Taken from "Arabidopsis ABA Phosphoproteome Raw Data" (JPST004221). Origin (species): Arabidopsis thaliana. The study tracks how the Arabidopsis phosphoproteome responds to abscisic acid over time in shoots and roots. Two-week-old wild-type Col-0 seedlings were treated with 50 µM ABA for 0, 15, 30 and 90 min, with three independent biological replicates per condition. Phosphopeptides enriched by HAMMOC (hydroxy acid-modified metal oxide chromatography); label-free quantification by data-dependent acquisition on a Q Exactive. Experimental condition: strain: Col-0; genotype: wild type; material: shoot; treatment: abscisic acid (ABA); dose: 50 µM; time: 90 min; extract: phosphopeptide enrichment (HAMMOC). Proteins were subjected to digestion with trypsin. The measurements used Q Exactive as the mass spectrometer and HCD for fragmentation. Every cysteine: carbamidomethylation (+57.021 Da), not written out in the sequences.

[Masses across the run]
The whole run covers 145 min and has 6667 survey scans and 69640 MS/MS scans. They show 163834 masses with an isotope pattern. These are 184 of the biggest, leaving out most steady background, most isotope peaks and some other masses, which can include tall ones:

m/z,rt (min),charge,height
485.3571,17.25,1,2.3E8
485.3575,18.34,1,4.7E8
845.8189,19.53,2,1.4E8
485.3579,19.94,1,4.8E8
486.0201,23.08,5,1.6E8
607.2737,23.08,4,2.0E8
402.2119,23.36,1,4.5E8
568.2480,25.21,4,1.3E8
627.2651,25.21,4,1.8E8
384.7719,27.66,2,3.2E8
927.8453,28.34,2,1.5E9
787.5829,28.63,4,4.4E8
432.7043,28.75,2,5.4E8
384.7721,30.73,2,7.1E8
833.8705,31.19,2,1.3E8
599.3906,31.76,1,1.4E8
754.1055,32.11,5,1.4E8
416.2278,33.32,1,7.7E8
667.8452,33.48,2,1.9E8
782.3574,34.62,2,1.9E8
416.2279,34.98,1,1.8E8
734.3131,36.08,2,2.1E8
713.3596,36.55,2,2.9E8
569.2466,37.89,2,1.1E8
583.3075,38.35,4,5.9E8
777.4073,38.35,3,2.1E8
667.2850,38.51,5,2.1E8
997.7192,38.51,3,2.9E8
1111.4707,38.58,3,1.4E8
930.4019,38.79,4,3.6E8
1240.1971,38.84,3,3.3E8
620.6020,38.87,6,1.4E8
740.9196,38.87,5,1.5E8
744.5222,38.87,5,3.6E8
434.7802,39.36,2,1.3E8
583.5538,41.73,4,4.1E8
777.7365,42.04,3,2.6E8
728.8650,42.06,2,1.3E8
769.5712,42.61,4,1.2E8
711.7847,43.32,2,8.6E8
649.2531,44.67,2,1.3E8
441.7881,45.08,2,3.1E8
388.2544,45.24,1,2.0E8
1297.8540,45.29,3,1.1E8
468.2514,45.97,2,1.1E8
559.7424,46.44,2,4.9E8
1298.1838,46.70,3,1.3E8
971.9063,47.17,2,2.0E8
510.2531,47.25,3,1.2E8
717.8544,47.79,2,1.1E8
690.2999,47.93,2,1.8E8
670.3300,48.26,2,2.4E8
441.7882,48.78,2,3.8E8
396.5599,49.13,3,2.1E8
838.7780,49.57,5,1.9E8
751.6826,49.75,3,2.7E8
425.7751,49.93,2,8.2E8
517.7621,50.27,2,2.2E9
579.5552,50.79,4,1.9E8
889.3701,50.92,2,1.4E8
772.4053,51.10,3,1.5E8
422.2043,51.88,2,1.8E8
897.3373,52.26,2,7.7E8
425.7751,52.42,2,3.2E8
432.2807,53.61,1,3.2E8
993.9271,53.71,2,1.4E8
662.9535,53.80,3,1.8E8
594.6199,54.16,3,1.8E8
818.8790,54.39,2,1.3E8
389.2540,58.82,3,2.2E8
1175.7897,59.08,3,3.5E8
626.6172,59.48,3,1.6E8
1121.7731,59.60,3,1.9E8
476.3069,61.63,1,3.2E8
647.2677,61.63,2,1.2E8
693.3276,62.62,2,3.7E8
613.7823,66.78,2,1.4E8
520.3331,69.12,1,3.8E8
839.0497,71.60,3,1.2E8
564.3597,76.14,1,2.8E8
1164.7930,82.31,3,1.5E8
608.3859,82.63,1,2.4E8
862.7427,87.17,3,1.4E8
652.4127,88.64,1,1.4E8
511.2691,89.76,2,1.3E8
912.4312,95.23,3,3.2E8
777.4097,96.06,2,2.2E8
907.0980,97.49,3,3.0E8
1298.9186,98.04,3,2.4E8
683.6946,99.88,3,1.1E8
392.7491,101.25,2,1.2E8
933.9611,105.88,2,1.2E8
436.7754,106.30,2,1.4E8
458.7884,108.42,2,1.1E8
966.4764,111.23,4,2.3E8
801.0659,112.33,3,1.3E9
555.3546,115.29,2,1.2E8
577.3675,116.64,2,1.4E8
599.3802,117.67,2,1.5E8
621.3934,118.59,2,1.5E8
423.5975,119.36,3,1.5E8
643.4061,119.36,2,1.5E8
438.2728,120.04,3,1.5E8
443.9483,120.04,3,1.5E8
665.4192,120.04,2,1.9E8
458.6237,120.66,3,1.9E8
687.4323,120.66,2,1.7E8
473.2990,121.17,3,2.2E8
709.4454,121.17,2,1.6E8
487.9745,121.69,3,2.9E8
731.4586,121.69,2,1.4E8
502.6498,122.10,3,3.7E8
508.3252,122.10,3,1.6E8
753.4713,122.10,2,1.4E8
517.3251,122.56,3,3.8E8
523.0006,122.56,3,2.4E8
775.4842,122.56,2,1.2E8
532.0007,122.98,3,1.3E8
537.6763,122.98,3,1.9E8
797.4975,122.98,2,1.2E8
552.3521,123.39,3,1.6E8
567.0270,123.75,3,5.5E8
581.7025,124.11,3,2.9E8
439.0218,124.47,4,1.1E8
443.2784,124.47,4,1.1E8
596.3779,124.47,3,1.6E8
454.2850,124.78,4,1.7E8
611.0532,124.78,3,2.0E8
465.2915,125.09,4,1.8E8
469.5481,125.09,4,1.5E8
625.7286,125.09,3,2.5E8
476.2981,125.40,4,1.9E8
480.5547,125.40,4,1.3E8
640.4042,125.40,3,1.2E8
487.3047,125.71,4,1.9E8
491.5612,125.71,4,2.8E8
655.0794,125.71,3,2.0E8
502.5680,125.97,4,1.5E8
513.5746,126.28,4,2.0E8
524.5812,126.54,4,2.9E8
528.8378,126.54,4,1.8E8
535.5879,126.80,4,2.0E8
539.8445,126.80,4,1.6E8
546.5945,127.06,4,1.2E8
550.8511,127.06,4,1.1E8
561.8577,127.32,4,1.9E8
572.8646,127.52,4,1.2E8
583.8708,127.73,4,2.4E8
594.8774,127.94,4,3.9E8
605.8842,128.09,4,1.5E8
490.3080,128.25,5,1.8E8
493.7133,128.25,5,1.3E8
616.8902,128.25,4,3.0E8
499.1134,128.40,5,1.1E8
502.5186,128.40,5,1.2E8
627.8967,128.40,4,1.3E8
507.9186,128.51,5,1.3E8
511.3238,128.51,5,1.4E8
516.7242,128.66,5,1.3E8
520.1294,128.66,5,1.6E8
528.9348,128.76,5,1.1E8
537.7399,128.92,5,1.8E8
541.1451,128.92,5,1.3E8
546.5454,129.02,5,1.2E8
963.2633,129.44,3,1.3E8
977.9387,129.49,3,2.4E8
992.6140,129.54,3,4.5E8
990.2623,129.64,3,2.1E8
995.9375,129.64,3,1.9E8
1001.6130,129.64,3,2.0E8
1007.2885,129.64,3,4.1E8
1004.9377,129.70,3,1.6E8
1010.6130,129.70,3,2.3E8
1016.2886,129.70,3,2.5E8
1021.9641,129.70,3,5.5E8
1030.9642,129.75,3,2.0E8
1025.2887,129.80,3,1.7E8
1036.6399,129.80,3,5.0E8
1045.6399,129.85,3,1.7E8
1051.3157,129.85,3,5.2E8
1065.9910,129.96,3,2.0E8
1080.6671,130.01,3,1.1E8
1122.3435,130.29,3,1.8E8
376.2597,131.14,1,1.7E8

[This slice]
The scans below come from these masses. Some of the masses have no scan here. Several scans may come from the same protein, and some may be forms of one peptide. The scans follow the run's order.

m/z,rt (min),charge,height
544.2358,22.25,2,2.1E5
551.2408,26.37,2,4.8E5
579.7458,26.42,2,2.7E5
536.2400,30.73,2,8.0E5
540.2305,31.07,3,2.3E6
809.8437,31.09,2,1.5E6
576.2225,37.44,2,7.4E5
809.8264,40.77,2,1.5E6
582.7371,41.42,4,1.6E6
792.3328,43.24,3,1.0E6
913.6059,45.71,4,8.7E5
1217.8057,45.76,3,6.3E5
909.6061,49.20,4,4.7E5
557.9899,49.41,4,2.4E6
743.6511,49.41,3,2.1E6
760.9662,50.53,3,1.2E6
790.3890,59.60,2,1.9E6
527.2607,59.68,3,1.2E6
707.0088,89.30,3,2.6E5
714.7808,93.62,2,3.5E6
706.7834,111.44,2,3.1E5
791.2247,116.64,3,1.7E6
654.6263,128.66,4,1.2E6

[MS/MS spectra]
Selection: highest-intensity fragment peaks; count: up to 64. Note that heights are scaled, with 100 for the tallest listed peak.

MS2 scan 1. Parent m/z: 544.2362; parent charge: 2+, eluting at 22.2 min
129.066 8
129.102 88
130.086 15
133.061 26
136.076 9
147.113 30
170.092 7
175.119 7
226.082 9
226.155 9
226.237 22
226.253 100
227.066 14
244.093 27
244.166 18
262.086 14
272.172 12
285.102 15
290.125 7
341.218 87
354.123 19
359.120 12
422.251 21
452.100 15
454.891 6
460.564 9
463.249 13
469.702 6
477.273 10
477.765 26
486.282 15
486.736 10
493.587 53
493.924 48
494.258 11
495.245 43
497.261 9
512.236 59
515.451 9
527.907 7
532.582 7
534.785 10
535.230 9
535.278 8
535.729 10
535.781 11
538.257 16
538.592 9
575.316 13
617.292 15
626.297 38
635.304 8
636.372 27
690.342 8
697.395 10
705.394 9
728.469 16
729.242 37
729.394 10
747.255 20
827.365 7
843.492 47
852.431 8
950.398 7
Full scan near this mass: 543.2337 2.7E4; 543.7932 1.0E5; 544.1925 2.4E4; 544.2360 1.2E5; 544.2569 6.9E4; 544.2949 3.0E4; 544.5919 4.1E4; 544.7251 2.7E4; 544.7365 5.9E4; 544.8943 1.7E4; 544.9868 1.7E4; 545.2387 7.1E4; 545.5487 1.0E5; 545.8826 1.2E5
Assigned peaks: 147.113 is y1; 244.166 is y2; 341.218 is y3; 636.372 is y6; 950.398 is y8; 285.102 is b2; 452.100 is b3; 747.255 is b6; 129.102 is y1-H2O; 130.086 is y1-NH3; 226.155 is y2-H2O; 705.394 is y7-H3PO4; 852.431 is y8-H3PO4; 354.123 is b3-H3PO4; 729.242 is b6-H2O; 495.245 is precursor-H3PO4^2+; 512.236 is precursor-CH4SO^2+; 535.230 is precursor-H2O^2+; 535.729 is precursor-H2O^2+ 13C
Leading candidate: HM[Oxidation]S[Phospho]PPTPPK, almost certain, 99%

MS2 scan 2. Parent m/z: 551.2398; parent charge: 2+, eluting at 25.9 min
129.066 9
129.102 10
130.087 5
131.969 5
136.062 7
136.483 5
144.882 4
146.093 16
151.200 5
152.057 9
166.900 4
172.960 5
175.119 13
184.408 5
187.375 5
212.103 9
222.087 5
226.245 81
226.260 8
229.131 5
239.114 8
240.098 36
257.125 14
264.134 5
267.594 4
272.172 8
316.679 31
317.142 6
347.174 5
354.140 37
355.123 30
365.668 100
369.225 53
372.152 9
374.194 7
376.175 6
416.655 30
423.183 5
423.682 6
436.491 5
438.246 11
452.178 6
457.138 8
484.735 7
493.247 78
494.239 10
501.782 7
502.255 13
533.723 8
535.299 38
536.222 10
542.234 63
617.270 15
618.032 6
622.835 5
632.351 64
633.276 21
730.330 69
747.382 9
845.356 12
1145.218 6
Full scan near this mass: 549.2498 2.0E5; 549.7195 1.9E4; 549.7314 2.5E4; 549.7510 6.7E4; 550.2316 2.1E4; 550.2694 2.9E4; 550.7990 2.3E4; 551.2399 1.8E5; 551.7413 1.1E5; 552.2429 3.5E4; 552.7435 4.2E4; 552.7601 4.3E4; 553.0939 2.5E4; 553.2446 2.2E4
Assigned peaks: 175.119 is y1; 272.172 is y2; 369.225 is y3; 536.222 is y4; 633.276 is y5; 317.142 is y5^2+; 730.330 is y6; 365.668 is y6^2+; 845.356 is y7; 423.183 is y7^2+; 257.125 is b2; 372.152 is b3; 438.246 is y4-H3PO4; 535.299 is y5-H3PO4; 632.351 is y6-H3PO4; 316.679 is y6-H3PO4^2+; 747.382 is y7-H3PO4; 374.194 is y7-H3PO4^2+; 239.114 is b2-H2O; 240.098 is b2-NH3; 354.140 is b3-H2O; 355.123 is b3-NH3; 452.178 is b4-NH3; 229.131 is a2; 502.255 is precursor-H3PO4^2+; 542.234 is precursor-H2O^2+; 423.682 is y7^2+ 13C
Leading candidate: QQDPPS[Phospho]PPR, almost certain, 99%

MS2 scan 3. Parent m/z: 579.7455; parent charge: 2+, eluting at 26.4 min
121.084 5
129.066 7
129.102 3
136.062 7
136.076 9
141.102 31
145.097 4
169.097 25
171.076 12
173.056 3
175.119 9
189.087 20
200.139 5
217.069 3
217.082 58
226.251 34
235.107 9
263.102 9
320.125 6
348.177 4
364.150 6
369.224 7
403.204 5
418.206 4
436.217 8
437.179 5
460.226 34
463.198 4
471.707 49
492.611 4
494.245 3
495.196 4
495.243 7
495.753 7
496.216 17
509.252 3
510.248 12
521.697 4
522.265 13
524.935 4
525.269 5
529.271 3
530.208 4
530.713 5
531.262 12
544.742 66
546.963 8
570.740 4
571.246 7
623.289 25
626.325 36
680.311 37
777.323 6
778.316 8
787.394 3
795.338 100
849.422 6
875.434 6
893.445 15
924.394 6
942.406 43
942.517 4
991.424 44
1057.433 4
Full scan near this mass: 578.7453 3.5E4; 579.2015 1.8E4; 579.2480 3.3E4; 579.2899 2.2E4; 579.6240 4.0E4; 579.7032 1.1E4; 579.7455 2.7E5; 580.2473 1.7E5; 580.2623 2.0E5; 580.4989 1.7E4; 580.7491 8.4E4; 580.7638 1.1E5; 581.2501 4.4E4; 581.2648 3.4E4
Assigned peaks: 175.119 is y1; 403.204 is y3; 460.226 is y4; 623.289 is y5; 680.311 is y6; 795.338 is y7; 942.406 is y8; 471.707 is y8^2+; 1057.433 is y9; 217.082 is b2; 364.150 is b3; 778.316 is y7-NH3; 463.198 is y8-NH3^2+; 189.087 is a2; 570.740 is precursor-H2O^2+; 173.056 is N[Deamidated]G internal; 235.107 is DF-CO internal; 263.102 is DF internal; 320.125 is FN[Deamidated]G internal; 136.076 is immonium Y
Leading candidate: TDFN[Deamidated]GYGNNR, almost certain, 99%

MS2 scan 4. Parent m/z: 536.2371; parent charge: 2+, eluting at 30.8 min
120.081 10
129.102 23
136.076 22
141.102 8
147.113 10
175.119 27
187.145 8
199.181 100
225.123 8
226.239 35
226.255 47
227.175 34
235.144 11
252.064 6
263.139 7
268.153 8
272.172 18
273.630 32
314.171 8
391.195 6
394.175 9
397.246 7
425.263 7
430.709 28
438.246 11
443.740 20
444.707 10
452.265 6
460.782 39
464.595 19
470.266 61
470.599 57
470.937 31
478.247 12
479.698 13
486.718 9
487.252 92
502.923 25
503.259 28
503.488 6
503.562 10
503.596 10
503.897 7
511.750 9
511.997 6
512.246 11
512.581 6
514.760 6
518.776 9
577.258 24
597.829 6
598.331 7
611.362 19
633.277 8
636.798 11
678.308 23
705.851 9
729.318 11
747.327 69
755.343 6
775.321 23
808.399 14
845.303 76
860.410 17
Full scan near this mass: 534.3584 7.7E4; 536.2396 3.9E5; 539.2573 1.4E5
Assigned peaks: 175.119 is y1; 391.195 is y3; 577.258 is y5; 678.308 is y6; 845.303 is y7; 479.698 is y8^2+; 227.175 is b2; 394.175 is b3; 747.327 is y7-H3PO4; 860.410 is y8-H3PO4; 430.709 is y8-H3PO4^2+; 397.246 is b4-H3PO4; 199.181 is a2; 487.252 is precursor-H3PO4^2+
Leading candidate: LIS[Phospho]TGESER, highly likely, 90%

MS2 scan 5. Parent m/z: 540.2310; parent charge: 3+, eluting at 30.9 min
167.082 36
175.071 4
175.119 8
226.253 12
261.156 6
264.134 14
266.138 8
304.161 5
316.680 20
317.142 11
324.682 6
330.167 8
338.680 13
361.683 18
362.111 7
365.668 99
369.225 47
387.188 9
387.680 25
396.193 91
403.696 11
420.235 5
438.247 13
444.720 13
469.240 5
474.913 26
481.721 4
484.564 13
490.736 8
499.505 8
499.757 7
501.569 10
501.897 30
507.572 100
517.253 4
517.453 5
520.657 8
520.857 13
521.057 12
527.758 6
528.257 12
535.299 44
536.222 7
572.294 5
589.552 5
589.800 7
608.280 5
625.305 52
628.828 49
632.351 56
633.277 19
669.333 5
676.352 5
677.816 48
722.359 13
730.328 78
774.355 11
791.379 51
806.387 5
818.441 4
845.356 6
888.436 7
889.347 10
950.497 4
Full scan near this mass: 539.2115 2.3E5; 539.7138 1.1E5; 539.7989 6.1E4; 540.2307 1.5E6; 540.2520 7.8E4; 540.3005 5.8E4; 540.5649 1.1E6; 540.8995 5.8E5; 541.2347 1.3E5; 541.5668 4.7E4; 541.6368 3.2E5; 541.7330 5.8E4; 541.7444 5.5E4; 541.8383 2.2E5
Relative to scan 2, this peptide measures about 517.21 Da heavier. Shared peaks include that scan's y1, y3, y4, y5, y5^2+, y6, y6^2+ and y7.
Assigned peaks: 175.119 is y1; 369.225 is y3; 536.222 is y4; 633.277 is y5; 317.142 is y5^2+; 730.328 is y6; 365.668 is y6^2+; 845.356 is y7; 677.816 is y11^2+; 484.564 is y12^3+; 362.111 is b3; 438.247 is y4-H3PO4; 535.299 is y5-H3PO4; 632.351 is y6-H3PO4; 316.680 is y6-H3PO4^2+; 628.828 is y11-H3PO4^2+; 167.082 is b2-H3PO4; 264.134 is b3-H3PO4; 420.235 is b4-H3PO4; 676.352 is b6-H3PO4; 338.680 is b6-H3PO4^2+; 791.379 is b7-H3PO4; 396.193 is b7-H3PO4^2+; 888.436 is b8-H3PO4; 444.720 is b8-H3PO4^2+; 507.572 is precursor-H3PO4^3+; 528.257 is RQQD internal; 625.305 is PRQQD internal; 722.359 is PPRQQD internal
Leading candidate: S[Phospho]PPRQQDPPS[Phospho]PPR, almost certain, 99%

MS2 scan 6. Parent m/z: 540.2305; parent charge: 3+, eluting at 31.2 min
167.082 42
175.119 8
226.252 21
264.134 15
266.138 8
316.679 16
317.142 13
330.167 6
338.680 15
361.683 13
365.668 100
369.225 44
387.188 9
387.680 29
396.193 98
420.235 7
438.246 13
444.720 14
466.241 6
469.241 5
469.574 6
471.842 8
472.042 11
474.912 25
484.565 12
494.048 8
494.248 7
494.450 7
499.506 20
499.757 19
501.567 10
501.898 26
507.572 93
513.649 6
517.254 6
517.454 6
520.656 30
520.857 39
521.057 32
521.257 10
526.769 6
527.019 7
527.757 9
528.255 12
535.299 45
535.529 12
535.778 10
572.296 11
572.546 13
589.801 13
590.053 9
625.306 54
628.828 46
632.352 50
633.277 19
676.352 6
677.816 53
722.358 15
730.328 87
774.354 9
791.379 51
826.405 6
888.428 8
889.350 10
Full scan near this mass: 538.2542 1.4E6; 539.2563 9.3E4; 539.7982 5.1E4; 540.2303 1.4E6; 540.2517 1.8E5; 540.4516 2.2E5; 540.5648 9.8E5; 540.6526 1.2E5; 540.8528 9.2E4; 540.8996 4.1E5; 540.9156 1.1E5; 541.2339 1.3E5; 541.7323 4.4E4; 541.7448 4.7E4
Same precursor as scan 5 and at about the same time. The peaks in common include scan 5's y1, y3, y5, y5^2+, y6, y6^2+, y11^2+ and y12^3+.
Assigned peaks: 175.119 is y1; 369.225 is y3; 633.277 is y5; 317.142 is y5^2+; 730.328 is y6; 365.668 is y6^2+; 677.816 is y11^2+; 484.565 is y12^3+; 889.350 is b7; 438.246 is y4-H3PO4; 535.299 is y5-H3PO4; 632.352 is y6-H3PO4; 316.679 is y6-H3PO4^2+; 628.828 is y11-H3PO4^2+; 167.082 is b2-H3PO4; 264.134 is b3-H3PO4; 420.235 is b4-H3PO4; 676.352 is b6-H3PO4; 338.680 is b6-H3PO4^2+; 791.379 is b7-H3PO4; 396.193 is b7-H3PO4^2+; 888.428 is b8-H3PO4; 444.720 is b8-H3PO4^2+; 507.572 is precursor-H3PO4^3+; 528.255 is RQQD internal; 625.306 is PRQQD internal; 722.358 is PPRQQD internal
Leading candidate: S[Phospho]PPRQQDPPS[Phospho]PPR, almost certain, 99%

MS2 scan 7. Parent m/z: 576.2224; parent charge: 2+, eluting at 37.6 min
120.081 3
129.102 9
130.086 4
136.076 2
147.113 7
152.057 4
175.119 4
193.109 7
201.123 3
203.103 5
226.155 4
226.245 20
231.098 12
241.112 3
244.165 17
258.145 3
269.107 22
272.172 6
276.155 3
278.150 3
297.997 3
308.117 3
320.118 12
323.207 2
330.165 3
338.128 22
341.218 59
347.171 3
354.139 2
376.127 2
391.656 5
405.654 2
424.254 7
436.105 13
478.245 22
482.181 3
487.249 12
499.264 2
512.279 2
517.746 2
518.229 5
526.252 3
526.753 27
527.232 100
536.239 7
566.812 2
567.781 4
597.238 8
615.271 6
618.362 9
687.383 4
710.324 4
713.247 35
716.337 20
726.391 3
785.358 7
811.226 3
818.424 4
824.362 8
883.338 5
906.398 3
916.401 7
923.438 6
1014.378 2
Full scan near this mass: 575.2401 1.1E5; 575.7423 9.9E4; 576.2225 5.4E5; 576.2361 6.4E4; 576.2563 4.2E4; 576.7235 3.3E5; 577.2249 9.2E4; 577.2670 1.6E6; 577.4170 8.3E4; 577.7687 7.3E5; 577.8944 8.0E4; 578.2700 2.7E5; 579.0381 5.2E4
Relative to scan 1, this peptide measures about 63.97 Da heavier. Shared peaks include that scan's y1, y2 and y3. Shifted by that mass: that scan's b6 to 811.226, y8 to 1014.378.
Assigned peaks: 147.113 is y1; 244.165 is y2; 341.218 is y3; 716.337 is y6; 883.338 is y7; 1014.378 is y8; 269.107 is b2; 436.105 is b3; 811.226 is b6; 129.102 is y1-H2O; 130.086 is y1-NH3; 226.155 is y2-H2O; 323.207 is y3-H2O; 424.254 is y4-H3PO4; 618.362 is y6-H3PO4; 785.358 is y7-H3PO4; 916.401 is y8-H3PO4; 338.128 is b3-H3PO4; 713.247 is b6-H3PO4; 405.654 is b7-H3PO4^2+; 241.112 is a2; 527.232 is precursor-H3PO4^2+; 376.127 is PPT[Phospho] internal
Leading candidate: HMS[Phospho]PPT[Phospho]PPK, almost certain, 99%

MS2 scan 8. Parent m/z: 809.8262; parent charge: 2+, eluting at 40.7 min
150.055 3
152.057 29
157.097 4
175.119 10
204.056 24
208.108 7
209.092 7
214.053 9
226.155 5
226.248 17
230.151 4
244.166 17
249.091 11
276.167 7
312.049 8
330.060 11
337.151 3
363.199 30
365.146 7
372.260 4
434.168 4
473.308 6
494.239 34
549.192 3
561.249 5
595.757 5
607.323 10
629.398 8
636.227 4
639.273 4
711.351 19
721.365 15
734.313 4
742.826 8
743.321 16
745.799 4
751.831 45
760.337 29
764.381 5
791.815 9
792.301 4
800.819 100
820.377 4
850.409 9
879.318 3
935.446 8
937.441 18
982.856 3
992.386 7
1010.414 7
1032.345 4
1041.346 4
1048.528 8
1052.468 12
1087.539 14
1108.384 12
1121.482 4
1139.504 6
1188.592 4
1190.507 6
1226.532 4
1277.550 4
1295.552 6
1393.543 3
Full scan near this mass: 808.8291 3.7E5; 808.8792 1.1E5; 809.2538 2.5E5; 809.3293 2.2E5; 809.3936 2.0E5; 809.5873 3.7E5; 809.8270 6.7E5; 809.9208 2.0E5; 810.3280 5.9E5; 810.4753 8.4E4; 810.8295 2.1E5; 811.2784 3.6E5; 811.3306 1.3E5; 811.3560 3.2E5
Assigned peaks: 175.119 is y1; 276.167 is y2; 363.199 is y3; 494.239 is y4; 607.323 is y5; 721.365 is y6; 850.409 is y7; 937.441 is y8; 1052.468 is y9; 1139.504 is y10; 1226.532 is y11; 1393.543 is y12; 745.799 is y13^2+; 1121.482 is y10-H2O; 561.249 is y10-H2O^2+; 1295.552 is y12-H3PO4; 208.108 is b2-H2O; 209.092 is b2-NH3; 1108.384 is b10-NH3; 800.819 is precursor-H2O^2+
Leading candidate: QPS[Phospho]SSDSENIMSTR, highly likely, 90%

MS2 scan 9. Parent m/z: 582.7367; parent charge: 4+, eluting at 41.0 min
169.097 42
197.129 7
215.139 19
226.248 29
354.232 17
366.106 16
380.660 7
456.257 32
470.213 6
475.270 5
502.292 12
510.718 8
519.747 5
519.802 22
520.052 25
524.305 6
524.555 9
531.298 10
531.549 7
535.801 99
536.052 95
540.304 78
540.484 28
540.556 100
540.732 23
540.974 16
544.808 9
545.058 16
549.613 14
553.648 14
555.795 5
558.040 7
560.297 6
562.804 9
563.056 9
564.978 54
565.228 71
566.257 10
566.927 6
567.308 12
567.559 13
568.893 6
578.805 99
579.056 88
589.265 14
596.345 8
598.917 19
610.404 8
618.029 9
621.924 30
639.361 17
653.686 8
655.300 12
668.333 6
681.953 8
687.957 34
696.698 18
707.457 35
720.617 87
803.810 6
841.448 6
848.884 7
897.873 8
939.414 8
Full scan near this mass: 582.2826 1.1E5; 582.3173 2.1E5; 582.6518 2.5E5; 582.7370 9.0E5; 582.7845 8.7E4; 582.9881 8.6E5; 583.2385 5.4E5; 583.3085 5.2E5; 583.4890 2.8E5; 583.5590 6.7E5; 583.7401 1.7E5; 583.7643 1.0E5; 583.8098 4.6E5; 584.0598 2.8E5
Assigned peaks: no ion series assigned
Leading candidate: unknown

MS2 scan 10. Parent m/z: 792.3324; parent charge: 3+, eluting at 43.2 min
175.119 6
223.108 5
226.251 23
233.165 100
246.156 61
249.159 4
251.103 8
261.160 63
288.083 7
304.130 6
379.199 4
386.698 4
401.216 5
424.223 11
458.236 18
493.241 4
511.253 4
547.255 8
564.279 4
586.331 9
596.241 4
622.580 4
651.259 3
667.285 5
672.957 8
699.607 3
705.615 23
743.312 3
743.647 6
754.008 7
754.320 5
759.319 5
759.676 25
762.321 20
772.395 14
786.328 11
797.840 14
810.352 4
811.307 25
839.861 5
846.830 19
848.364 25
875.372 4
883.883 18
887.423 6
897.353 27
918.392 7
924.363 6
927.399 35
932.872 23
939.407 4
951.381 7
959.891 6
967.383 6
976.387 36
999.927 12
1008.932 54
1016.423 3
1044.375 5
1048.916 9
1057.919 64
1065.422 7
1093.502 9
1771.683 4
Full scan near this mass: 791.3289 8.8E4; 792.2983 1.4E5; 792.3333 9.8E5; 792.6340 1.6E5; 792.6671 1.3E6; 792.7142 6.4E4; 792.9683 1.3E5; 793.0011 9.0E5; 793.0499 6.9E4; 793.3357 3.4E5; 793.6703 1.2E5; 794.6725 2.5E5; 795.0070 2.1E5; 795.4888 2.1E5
Assigned peaks: 175.119 is y1; 246.156 is y2; 458.236 is y4; 586.331 is y5; 772.395 is y7; 386.698 is y7^2+; 887.423 is y8; 596.241 is y10^2+; 811.307 is y14^2+; 846.830 is y15^2+; 897.353 is y16^2+; 932.872 is y17^2+; 976.387 is y18^2+; 651.259 is y18^3+; 1057.919 is y19^2+; 705.615 is y19^3+; 743.312 is y20^3+; 261.160 is b2; 424.223 is b3; 511.253 is b4; 1065.422 is b19^2+; 1093.502 is y10-H3PO4; 547.255 is y10-H3PO4^2+; 762.321 is y14-H3PO4^2+; 797.840 is y15-H3PO4^2+; 848.364 is y16-H3PO4^2+; 883.883 is y17-H3PO4^2+; 924.363 is y17-NH3^2+; 927.399 is y18-H3PO4^2+; 967.383 is y18-H2O^2+; 1008.932 is y19-H3PO4^2+; 1048.916 is y19-H2O^2+; 493.241 is b4-H2O; 564.279 is b5-H2O; 1016.423 is b19-H3PO4^2+; 233.165 is a2; 759.676 is precursor-H3PO4^3+; 786.328 is precursor-H2O^3+; 223.108 is YS-CO internal; 251.103 is YS internal; 743.647 is y20^3+ 13C
Leading candidate: FLYSATAGEEDHS[Phospho]DGEKPDAR, almost certain, 99%

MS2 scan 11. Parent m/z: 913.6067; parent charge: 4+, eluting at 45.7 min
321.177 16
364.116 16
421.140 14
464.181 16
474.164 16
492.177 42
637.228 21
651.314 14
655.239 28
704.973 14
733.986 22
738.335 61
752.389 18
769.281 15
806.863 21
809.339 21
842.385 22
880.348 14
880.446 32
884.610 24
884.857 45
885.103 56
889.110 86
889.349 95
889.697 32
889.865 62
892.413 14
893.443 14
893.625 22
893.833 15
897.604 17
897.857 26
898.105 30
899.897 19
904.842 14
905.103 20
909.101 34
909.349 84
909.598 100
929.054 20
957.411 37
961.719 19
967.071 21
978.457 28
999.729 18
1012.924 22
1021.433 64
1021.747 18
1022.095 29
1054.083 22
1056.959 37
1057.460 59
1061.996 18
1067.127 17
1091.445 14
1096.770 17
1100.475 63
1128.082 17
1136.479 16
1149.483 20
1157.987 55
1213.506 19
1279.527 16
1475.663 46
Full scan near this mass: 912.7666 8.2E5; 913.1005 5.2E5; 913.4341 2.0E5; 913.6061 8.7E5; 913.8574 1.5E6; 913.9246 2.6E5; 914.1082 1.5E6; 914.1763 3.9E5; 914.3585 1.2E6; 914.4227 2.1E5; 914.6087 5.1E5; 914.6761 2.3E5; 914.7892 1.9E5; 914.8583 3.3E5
Assigned peaks: 321.177 is y3; 651.314 is y6; 1136.479 is y10; 1475.663 is y13; 738.335 is y13^2+; 806.863 is y14^2+; 842.385 is y15^2+; 899.897 is y16^2+; 957.411 is y17^2+; 1021.433 is y18^2+; 1056.959 is y19^2+; 704.973 is y19^3+; 1100.475 is y20^2+; 733.986 is y20^3+; 1157.987 is y21^2+; 1279.527 is y23^2+; 961.719 is y26^3+; 999.729 is y27^3+; 1054.083 is y28^3+; 1096.770 is y30^3+; 364.116 is b3; 421.140 is b4; 492.177 is b5; 655.239 is b6; 769.281 is b7; 1012.924 is y18-NH3^2+; 1149.483 is y21-NH3^2+; 1213.506 is y22-NH3^2+; 474.164 is b5-H2O; 637.228 is b6-H2O; 464.181 is a5; 889.110 is precursor-H3PO4^4+; 897.604 is precursor-CH4SO^4+; 909.101 is precursor-H2O^4+; 909.349 is precursor-NH3^4+; 897.857 is precursor-CH4SO^4+ 13C; 898.105 is precursor-CH4SO^4+ 13C2; 909.598 is precursor-NH3^4+ 13C; 1057.460 is y19^2+ 13C
Leading candidate: M[Oxidation]TDGAYNS[Phospho]GTDQDSAQDDAHPEISCTHCGISSK, more likely than not, 65%; alternatively M[Oxidation]TDGAYNSGT[Phospho]DQDSAQDDAHPEISCTHCGISSK, less likely, 35%

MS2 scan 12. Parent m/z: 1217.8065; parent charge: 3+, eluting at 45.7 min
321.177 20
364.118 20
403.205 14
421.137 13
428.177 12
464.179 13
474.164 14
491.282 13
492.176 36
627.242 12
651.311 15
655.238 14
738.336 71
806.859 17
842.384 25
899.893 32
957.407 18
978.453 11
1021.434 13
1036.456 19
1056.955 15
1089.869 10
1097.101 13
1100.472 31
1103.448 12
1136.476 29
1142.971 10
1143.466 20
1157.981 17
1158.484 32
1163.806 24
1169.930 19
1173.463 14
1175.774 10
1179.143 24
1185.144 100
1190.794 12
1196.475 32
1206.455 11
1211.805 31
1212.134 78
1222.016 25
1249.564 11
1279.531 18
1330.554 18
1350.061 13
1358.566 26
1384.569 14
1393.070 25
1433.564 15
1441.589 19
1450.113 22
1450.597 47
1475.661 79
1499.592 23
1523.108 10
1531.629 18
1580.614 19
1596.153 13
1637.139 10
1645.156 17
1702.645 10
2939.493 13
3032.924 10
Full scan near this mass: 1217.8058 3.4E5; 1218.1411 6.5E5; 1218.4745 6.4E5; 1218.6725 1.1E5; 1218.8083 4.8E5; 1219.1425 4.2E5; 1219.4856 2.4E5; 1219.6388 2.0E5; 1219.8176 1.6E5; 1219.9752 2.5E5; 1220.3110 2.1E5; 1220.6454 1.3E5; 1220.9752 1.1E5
Assigned peaks: 321.177 is y3; 491.282 is y5; 651.311 is y6; 1136.476 is y10; 1249.564 is y11; 1475.661 is y13; 738.336 is y13^2+; 806.859 is y14^2+; 842.384 is y15^2+; 899.893 is y16^2+; 957.407 is y17^2+; 1021.434 is y18^2+; 1056.955 is y19^2+; 1100.472 is y20^2+; 1157.981 is y21^2+; 1222.016 is y22^2+; 1279.531 is y23^2+; 1358.566 is y25^2+; 1580.614 is y28^2+; 364.118 is b3; 421.137 is b4; 492.176 is b5; 655.238 is b6; 1350.061 is y25-NH3^2+; 1393.070 is y26-H3PO4^2+; 1433.564 is y26-NH3^2+; 1531.629 is y28-H3PO4^2+; 428.177 is b5-CH4SO; 474.164 is b5-H2O; 464.179 is a5; 627.242 is a6; 1185.144 is precursor-H3PO4^3+; 1196.475 is precursor-CH4SO^3+; 1211.805 is precursor-H2O^3+; 1212.134 is precursor-NH3^3+; 1158.484 is y21^2+ 13C
Leading candidate: M[Oxidation]TDGAYNS[Phospho]GTDQDSAQDDAHPEISCTHCGISSK, highly likely, 95%

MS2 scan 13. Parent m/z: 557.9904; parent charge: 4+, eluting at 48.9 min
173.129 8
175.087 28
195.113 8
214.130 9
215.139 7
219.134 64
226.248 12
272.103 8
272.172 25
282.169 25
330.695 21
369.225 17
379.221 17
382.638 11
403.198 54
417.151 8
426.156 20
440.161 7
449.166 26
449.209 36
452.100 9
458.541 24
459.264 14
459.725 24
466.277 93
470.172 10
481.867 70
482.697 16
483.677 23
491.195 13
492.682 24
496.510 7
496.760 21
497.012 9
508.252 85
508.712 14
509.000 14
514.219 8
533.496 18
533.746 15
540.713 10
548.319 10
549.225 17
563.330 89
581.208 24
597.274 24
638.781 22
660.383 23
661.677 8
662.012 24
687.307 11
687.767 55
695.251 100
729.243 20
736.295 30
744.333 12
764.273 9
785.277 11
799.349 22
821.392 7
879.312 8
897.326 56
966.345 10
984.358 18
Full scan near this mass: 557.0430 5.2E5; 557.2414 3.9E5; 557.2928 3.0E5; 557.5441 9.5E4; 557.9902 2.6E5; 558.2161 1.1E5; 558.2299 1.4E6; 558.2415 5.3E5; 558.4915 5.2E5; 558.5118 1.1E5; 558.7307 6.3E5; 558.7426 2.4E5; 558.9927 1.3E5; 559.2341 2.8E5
Assigned peaks: 272.172 is y2; 369.225 is y3; 466.277 is y4; 563.330 is y5; 282.169 is y5^2+; 660.383 is y6; 330.695 is y6^2+; 379.221 is y7^2+; 452.100 is b3; 785.277 is b13^2+; 729.243 is b6-H3PO4; 687.767 is b12-H3PO4^2+; 736.295 is b13-H3PO4^2+; 533.496 is precursor-H3PO4^4+; 533.746 is precursor-H3PO4^4+ 13C
Leading candidate: HM[Oxidation]S[Phospho]PPT[Phospho]PPKAAT[Phospho]PPPPPPR, highly likely, 90%

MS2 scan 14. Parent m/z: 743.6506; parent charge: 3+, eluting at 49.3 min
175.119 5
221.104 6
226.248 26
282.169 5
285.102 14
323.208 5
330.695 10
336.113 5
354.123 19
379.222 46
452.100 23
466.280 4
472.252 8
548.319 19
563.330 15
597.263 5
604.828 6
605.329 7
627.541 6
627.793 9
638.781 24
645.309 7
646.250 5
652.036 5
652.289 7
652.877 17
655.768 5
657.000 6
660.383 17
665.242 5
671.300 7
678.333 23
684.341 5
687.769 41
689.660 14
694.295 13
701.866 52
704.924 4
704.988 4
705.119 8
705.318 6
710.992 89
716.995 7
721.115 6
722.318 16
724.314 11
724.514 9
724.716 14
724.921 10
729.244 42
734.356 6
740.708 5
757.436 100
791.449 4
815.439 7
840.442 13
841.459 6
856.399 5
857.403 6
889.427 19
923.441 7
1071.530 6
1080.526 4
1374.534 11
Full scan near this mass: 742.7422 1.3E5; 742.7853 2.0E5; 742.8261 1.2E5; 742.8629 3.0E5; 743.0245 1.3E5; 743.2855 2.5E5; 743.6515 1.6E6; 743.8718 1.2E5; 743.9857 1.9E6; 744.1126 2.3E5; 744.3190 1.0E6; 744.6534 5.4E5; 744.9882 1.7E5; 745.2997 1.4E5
The same neutral mass as scan 13, in a different charge state and at about the same time. Recurring here: scan 13's b3, y4, y5, y5^2+, y6, y6^2+ and y7^2+.
Assigned peaks: 175.119 is y1; 466.280 is y4; 563.330 is y5; 282.169 is y5^2+; 660.383 is y6; 330.695 is y6^2+; 757.436 is y7; 379.222 is y7^2+; 1080.526 is y10; 701.866 is y13^2+; 889.427 is y16^2+; 285.102 is b2; 452.100 is b3; 646.250 is b11^2+; 652.877 is y13-H3PO4^2+; 840.442 is y16-H3PO4^2+; 221.104 is b2-CH4SO; 354.123 is b3-H3PO4; 729.244 is b6-H3PO4; 597.263 is b11-H3PO4^2+; 1374.534 is b12-H3PO4; 687.769 is b12-H3PO4^2+; 710.992 is precursor-H3PO4^3+; 722.318 is precursor-CH4SO^3+; 323.208 is PPK internal
Leading candidate: HM[Oxidation]S[Phospho]PPT[Phospho]PPKAAT[Phospho]PPPPPPR, almost certain, 99%

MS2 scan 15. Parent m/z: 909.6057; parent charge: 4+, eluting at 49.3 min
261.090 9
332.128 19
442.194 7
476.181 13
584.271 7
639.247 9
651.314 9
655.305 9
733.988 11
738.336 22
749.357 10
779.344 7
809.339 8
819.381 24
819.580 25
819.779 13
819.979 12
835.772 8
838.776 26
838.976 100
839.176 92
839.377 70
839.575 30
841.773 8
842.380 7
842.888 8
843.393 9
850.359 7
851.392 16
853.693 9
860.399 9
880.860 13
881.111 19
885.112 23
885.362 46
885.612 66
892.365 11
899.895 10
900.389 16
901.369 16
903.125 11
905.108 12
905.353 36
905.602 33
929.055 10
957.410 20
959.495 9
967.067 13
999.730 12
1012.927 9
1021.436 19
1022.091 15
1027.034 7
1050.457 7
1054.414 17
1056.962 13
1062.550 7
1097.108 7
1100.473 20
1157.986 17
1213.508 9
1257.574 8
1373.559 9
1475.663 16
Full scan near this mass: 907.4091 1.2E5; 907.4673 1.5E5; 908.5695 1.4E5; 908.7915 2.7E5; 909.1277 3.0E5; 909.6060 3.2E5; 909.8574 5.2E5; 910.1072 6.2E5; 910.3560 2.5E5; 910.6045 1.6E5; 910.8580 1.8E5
Compared with scan 12, this peptide measures about 16.00 Da lighter. Shared peaks include that scan's y13^2+, y15^2+, y16^2+, y17^2+, y18^2+, y19^2+, y20^2+ and y21^2+. Shifted by that mass: that scan's b5 to 476.181, b6 to 639.247.
Assigned peaks: 651.314 is y6; 1475.663 is y13; 738.336 is y13^2+; 842.380 is y15^2+; 899.895 is y16^2+; 957.410 is y17^2+; 1021.436 is y18^2+; 1056.962 is y19^2+; 1100.473 is y20^2+; 733.988 is y20^3+; 1157.986 is y21^2+; 999.730 is y27^3+; 476.181 is b5; 639.247 is b6; 1012.927 is y18-NH3^2+; 1213.508 is y22-NH3^2+; 885.112 is precursor-H3PO4^4+; 905.108 is precursor-H2O^4+; 905.353 is precursor-NH3^4+; 842.888 is y15^2+ 13C; 843.393 is y15^2+ 13C2; 885.362 is precursor-H3PO4^4+ 13C; 885.612 is precursor-H3PO4^4+ 13C2; 900.389 is y16^2+ 13C; 905.602 is precursor-NH3^4+ 13C
Leading candidate: MTDGAYNS[Phospho]GTDQDSAQDDAHPEISCTHCGISSK, about even, 60%; alternatively MTDGAYNSGT[Phospho]DQDSAQDDAHPEISCTHCGISSK, less likely, 25%

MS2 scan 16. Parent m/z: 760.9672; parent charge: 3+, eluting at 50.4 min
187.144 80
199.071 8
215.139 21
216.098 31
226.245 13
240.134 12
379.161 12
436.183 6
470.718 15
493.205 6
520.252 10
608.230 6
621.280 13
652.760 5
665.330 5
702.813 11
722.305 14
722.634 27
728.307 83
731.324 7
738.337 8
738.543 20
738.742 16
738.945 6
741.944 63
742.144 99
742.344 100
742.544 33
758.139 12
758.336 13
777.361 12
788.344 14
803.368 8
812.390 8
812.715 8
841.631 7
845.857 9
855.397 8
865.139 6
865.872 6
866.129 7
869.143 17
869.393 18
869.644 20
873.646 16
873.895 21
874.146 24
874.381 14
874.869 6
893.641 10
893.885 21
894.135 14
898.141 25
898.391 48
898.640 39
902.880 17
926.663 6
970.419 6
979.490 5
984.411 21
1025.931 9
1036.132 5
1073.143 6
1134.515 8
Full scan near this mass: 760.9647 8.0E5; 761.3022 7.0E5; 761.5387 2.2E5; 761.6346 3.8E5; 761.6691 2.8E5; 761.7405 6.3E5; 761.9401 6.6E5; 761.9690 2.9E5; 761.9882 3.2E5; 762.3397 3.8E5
Assigned peaks: 803.368 is b8; 470.718 is b9^2+; 520.252 is b10^2+; 621.280 is b12^2+; 702.813 is b13^2+; 731.324 is b14^2+; 788.344 is b15^2+; 845.857 is b16^2+; 902.880 is b18^2+; 216.098 is y2-H2O; 728.307 is precursor-H3PO4^3+
Leading candidate: KPGSDNGFHVSDYGNN[Deamidated]GGY[Phospho]TN, more likely than not, 65%

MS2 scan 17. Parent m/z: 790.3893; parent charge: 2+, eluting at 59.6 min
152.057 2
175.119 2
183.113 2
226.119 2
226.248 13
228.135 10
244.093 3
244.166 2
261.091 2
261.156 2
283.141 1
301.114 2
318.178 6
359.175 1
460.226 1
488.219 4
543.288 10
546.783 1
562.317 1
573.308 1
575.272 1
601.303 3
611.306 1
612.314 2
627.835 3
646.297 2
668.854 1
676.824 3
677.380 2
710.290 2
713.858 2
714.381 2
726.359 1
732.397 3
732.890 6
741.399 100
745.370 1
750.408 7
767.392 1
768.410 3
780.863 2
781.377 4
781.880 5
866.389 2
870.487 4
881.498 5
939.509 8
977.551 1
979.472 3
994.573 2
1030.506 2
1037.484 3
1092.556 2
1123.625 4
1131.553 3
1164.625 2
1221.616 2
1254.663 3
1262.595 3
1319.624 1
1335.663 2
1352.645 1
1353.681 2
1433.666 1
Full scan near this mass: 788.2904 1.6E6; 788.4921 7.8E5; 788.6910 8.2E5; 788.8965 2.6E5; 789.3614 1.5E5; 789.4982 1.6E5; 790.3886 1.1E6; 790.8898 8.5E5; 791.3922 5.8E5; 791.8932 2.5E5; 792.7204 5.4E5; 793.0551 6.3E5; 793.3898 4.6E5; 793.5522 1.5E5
Assigned peaks: 261.156 is y2; 318.178 is y3; 543.288 is y5; 710.290 is y6; 866.389 is y7; 979.472 is y8; 1092.556 is y9; 546.783 is y9^2+; 611.306 is y10^2+; 1352.645 is y11; 676.824 is y11^2+; 726.359 is y12^2+; 228.135 is b3; 359.175 is b4; 488.219 is b5; 601.303 is b6; 714.381 is b7; 870.487 is b8; 1037.484 is b9; 1262.595 is b11; 1319.624 is b12; 1433.666 is b13; 612.314 is y6-H3PO4; 768.410 is y7-H3PO4; 881.498 is y8-H3PO4; 994.573 is y9-H3PO4; 1123.625 is y10-H3PO4; 562.317 is y10-H3PO4^2+; 1254.663 is y11-H3PO4; 627.835 is y11-H3PO4^2+; 939.509 is b9-H3PO4; 1164.625 is b11-H3PO4; 460.226 is a5; 573.308 is a6; 741.399 is precursor-H3PO4^2+; 781.377 is precursor-H2O^2+; 781.880 is precursor-NH3^2+; 226.119 is PQ internal; 261.091 is ME internal; 283.141 is PQG internal
Leading candidate: GAVMEILRS[Phospho]PQGNK, almost certain, 99%

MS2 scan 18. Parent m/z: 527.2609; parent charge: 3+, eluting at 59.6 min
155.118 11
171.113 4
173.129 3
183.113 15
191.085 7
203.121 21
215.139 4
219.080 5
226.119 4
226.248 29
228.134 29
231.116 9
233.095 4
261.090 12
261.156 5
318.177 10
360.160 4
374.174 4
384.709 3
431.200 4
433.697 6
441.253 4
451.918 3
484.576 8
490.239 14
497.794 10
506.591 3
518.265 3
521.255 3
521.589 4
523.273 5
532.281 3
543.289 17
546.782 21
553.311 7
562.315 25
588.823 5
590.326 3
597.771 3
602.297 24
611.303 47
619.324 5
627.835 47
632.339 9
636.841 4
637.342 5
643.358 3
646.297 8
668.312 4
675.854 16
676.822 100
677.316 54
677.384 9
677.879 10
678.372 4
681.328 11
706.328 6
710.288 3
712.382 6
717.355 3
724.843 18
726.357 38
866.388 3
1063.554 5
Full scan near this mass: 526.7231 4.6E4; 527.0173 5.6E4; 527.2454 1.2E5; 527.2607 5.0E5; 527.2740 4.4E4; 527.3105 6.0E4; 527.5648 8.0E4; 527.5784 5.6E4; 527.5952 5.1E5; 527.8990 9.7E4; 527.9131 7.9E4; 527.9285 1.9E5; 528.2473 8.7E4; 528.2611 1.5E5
Same neutral mass as scan 17, at another charge and at about the same time. Recurring here: that scan's y3, y5, y6, y7, y9^2+, y10^2+, y11^2+ and y12^2+.
Assigned peaks: 261.156 is y2; 318.177 is y3; 543.289 is y5; 710.288 is y6; 866.388 is y7; 433.697 is y7^2+; 490.239 is y8^2+; 546.782 is y9^2+; 611.303 is y10^2+; 676.822 is y11^2+; 726.357 is y12^2+; 484.576 is y12^3+; 228.134 is b3; 384.709 is y7-H3PO4^2+; 441.253 is y8-H3PO4^2+; 497.794 is y9-H3PO4^2+; 562.315 is y10-H3PO4^2+; 602.297 is y10-H2O^2+; 627.835 is y11-H3PO4^2+; 668.312 is y11-NH3^2+; 717.355 is y12-H2O^2+; 521.255 is precursor-H2O^3+; 521.589 is precursor-NH3^3+; 171.113 is AV internal; 203.121 is VM-CO internal; 226.119 is PQ internal; 231.116 is VM internal; 233.095 is ME-CO internal; 261.090 is ME internal; 360.160 is VME internal; 374.174 is MEI internal
Leading candidate: GAVMEILRS[Phospho]PQGNK, almost certain, 99%

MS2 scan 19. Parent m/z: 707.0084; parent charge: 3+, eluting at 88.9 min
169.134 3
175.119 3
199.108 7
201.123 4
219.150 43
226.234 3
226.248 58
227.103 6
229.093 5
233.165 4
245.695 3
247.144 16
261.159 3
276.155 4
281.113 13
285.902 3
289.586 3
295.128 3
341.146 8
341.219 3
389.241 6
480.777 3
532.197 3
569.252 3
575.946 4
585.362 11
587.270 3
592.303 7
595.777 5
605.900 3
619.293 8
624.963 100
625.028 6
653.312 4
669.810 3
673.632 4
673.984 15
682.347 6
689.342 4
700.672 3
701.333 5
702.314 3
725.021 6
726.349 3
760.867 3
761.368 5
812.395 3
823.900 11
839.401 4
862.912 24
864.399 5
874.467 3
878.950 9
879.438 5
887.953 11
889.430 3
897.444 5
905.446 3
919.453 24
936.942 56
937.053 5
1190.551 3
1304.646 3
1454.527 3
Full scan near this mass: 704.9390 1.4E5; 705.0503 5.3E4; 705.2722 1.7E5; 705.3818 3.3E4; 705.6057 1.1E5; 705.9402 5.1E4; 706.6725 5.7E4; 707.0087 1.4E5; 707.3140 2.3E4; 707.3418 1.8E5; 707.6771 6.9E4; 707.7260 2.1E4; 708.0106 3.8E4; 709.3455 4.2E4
Assigned peaks: 276.155 is y2; 389.241 is y3; 585.362 is y5; 839.401 is y7; 1304.646 is y11; 823.900 is y14^2+; 936.942 is y16^2+; 624.963 is y16^3+; 673.984 is y17^3+; 247.144 is b2; 887.953 is y16-H3PO4^2+; 682.347 is b6-H2O; 219.150 is a2; 701.333 is precursor-NH3^3+; 341.146 is PEN internal
Leading candidate: VFPENLDSLQHSS[Phospho]PVLEK, more likely than not, 70%; alternatively VFPENLDSLQHS[Phospho]SPVLEK, less likely, 20%

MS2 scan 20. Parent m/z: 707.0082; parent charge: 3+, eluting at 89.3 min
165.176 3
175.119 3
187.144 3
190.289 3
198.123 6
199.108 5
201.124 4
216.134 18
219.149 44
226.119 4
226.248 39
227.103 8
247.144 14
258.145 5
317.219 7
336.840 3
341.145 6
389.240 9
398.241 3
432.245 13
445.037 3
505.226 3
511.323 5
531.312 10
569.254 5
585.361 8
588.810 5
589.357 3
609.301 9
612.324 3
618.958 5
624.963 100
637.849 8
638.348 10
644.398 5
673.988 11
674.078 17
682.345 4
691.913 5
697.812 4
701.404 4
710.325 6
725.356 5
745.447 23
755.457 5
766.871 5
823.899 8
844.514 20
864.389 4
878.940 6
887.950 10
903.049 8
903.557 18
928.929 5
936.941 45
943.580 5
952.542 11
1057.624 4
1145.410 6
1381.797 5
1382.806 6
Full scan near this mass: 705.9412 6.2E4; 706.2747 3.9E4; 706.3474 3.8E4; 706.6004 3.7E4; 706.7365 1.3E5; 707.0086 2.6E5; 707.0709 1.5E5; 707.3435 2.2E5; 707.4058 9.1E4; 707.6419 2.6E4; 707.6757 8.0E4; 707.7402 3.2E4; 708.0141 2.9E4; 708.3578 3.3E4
Assigned peaks: 389.240 is y3; 585.361 is y5; 609.301 is y10^2+; 710.325 is y12^2+; 766.871 is y13^2+; 823.899 is y14^2+; 936.941 is y16^2+; 624.963 is y16^3+; 673.988 is y17^3+; 247.144 is b2; 258.145 is y2-H2O; 887.950 is y16-H3PO4^2+; 219.149 is a2; 341.145 is PEN internal; 569.254 is PENLD internal
Leading candidate: VFPENLDSLQHSS[Phospho]PVLEK, more likely than not, 70%; alternatively VFPENLDSLQHS[Phospho]SPVLEK, less likely, 15%

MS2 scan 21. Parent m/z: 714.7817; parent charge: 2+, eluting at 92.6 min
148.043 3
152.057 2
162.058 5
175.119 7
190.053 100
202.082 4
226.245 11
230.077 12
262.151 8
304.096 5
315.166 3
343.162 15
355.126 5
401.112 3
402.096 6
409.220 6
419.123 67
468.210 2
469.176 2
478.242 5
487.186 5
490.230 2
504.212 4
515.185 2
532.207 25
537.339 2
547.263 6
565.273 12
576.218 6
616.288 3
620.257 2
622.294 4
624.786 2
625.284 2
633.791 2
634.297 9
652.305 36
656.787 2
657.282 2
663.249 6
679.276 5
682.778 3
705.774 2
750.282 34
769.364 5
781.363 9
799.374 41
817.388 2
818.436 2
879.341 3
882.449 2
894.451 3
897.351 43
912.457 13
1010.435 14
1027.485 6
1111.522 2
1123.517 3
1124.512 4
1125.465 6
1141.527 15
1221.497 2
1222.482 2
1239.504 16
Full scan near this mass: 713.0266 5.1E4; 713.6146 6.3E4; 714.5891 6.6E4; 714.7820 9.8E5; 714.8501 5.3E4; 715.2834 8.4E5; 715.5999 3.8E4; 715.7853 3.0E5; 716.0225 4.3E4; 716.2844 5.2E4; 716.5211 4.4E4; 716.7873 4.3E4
Assigned peaks: 175.119 is y1; 262.151 is y2; 409.220 is y3; 576.218 is y4; 663.249 is y5; 750.282 is y6; 897.351 is y7; 1010.435 is y8; 1125.465 is y9; 1239.504 is y10; 620.257 is y10^2+; 190.053 is b1; 304.096 is b2; 419.123 is b3; 532.207 is b4; 679.276 is b5; 478.242 is y4-H3PO4; 565.273 is y5-H3PO4; 652.305 is y6-H3PO4; 799.374 is y7-H3PO4; 879.341 is y7-H2O; 912.457 is y8-H3PO4; 1027.485 is y9-H3PO4; 1141.527 is y10-H3PO4; 1221.497 is y10-H2O; 1222.482 is y10-NH3; 355.126 is b3-CH4SO; 401.112 is b3-H2O; 402.096 is b3-NH3; 468.210 is b4-CH4SO; 515.185 is b4-NH3; 162.058 is a1; 504.212 is a4; 682.778 is precursor-CH4SO^2+; 705.774 is precursor-H2O^2+; 202.082 is ND-CO internal; 230.077 is ND internal; 343.162 is NDL internal; 490.230 is NDLF internal
Leading candidate: [Acetyl]-M[Oxidation]NDLFSSS[Phospho]FSR, almost certain, 98%

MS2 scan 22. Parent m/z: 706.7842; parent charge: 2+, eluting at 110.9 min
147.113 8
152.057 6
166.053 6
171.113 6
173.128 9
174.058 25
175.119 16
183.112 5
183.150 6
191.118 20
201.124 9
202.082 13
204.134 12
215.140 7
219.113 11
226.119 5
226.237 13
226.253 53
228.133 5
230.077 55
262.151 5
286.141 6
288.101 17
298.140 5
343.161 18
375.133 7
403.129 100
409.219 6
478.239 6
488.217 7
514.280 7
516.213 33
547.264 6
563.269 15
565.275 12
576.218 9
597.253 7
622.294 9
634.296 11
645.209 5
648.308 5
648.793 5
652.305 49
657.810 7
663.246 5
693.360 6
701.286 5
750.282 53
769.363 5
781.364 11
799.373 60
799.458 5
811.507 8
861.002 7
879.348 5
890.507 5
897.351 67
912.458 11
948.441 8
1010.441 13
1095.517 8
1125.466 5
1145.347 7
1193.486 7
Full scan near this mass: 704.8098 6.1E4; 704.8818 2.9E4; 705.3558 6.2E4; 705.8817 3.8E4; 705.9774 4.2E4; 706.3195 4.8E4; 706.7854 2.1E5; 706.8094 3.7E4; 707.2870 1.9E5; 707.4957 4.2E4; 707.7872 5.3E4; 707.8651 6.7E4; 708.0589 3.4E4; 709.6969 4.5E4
Compared with scan 21, the neutral mass is about 15.99 Da lighter. Shared peaks include scan 21's y2, y3, y4, y5, y6, y7, y8 and y9. Moved by the same mass: scan 21's b1 to 174.058, b2 to 288.101, b3 to 403.129, b4 to 516.213.
Assigned peaks: 175.119 is y1; 262.151 is y2; 409.219 is y3; 576.218 is y4; 663.246 is y5; 750.282 is y6; 897.351 is y7; 1010.441 is y8; 1125.466 is y9; 174.058 is b1; 288.101 is b2; 403.129 is b3; 516.213 is b4; 478.239 is y4-H3PO4; 565.275 is y5-H3PO4; 652.305 is y6-H3PO4; 799.373 is y7-H3PO4; 879.348 is y7-H2O; 912.458 is y8-H3PO4; 375.133 is a3; 488.217 is a4; 202.082 is ND-CO internal; 230.077 is ND internal; 343.161 is NDL internal
Leading candidate: [Acetyl]-MNDLFSSS[Phospho]FSR, highly likely, 95%

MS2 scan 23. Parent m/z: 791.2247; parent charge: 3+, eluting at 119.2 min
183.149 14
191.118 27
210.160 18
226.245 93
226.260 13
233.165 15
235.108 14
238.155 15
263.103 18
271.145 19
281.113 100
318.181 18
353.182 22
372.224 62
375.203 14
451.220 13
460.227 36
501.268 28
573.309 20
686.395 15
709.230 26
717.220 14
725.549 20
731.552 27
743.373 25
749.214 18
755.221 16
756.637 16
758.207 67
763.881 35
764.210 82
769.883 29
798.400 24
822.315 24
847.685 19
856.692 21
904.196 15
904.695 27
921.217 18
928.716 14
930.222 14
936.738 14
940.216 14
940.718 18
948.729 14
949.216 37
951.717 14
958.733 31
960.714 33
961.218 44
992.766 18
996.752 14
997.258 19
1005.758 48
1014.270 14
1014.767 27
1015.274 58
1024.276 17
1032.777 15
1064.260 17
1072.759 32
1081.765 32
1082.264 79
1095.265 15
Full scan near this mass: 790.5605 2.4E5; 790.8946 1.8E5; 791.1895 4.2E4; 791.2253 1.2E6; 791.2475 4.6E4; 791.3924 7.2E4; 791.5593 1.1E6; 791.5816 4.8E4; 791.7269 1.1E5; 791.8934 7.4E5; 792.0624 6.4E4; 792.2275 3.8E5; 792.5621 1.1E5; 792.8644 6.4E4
Assigned peaks: no ion series assigned
Leading candidate: unassigned

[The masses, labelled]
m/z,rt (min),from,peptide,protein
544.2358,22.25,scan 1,HM[Oxidation]S[Phospho]PPTPPK,Putative extensin (Q9ZNU3)
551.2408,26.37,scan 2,QQDPPS[Phospho]PPR,Putative extensin (Q9ZNU3)
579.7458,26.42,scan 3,TDFN[Deamidated]GYGNNR,Nuclear transport factor 2 (NTF2) family protein with RNA binding (RRM-RBD-RNP motifs) domain-containing protein (F4J8X6)
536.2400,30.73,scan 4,LIS[Phospho]TGESER,SYP121
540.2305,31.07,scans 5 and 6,S[Phospho]PPRQQDPPS[Phospho]PPR,Putative extensin (Q9ZNU3)
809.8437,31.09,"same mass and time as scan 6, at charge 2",S[Phospho]PPRQQDPPS[Phospho]PPR,Putative extensin (Q9ZNU3)
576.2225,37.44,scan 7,HMS[Phospho]PPT[Phospho]PPK,Putative extensin (Q9ZNU3)
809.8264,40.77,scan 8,QPS[Phospho]SSDSENIMSTR,Putative extensin (Q9ZNU3)
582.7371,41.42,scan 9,unknown,-
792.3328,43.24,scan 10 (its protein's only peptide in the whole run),FLYSATAGEEDHS[Phospho]DGEKPDAR,F8K4.24 (rests on one peptide)
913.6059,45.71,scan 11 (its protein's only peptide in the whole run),M[Oxidation]TDGAYNS[Phospho]GTDQDSAQDDAHPEISCTHCGISSK (site uncertain),GATA25 (rests on one peptide)
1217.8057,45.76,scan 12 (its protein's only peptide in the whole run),M[Oxidation]TDGAYNS[Phospho]GTDQDSAQDDAHPEISCTHCGISSK,GATA25 (rests on one peptide)
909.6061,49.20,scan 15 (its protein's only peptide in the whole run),MTDGAYNS[Phospho]GTDQDSAQDDAHPEISCTHCGISSK (site uncertain),GATA25 (rests on one peptide)
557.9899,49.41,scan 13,HM[Oxidation]S[Phospho]PPT[Phospho]PPKAAT[Phospho]PPPPPPR,Putative extensin (Q9ZNU3)
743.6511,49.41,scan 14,HM[Oxidation]S[Phospho]PPT[Phospho]PPKAAT[Phospho]PPPPPPR,Putative extensin (Q9ZNU3)
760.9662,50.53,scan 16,KPGSDNGFHVSDYGNN[Deamidated]GGY[Phospho]TN (uncertain),"Putative extensin (Q9ZNU3), if the peptide is right"
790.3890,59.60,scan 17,GAVMEILRS[Phospho]PQGNK,Putative extensin (Q9ZNU3)
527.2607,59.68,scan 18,GAVMEILRS[Phospho]PQGNK,Putative extensin (Q9ZNU3)
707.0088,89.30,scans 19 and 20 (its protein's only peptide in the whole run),VFPENLDSLQHSS[Phospho]PVLEK (site uncertain),non-specific serine/threonine protein kinase (A0A654G0A5) (rests on one peptide)
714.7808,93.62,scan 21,[Acetyl]-M[Oxidation]NDLFSSS[Phospho]FSR,SYP121
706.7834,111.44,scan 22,[Acetyl]-MNDLFSSS[Phospho]FSR,SYP121
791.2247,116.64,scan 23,unknown,-
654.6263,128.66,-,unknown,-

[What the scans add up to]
- Scans 1, 2, 5, 6, 7, 8, 13, 14, 17 and 18: 6 peptides of Putative extensin (At2g46630, Q9ZNU3). These scans cover residues 56-68, 100-118, 250-263 and 273-286 of its 394 residues. Scan 16 may belong here too.
- Scans 4, 21 and 22: 2 peptides of Syntaxin-121 (SYP121, Q9ZSD4). These scans cover residues 1-11 and 188-196 of its 346 residues.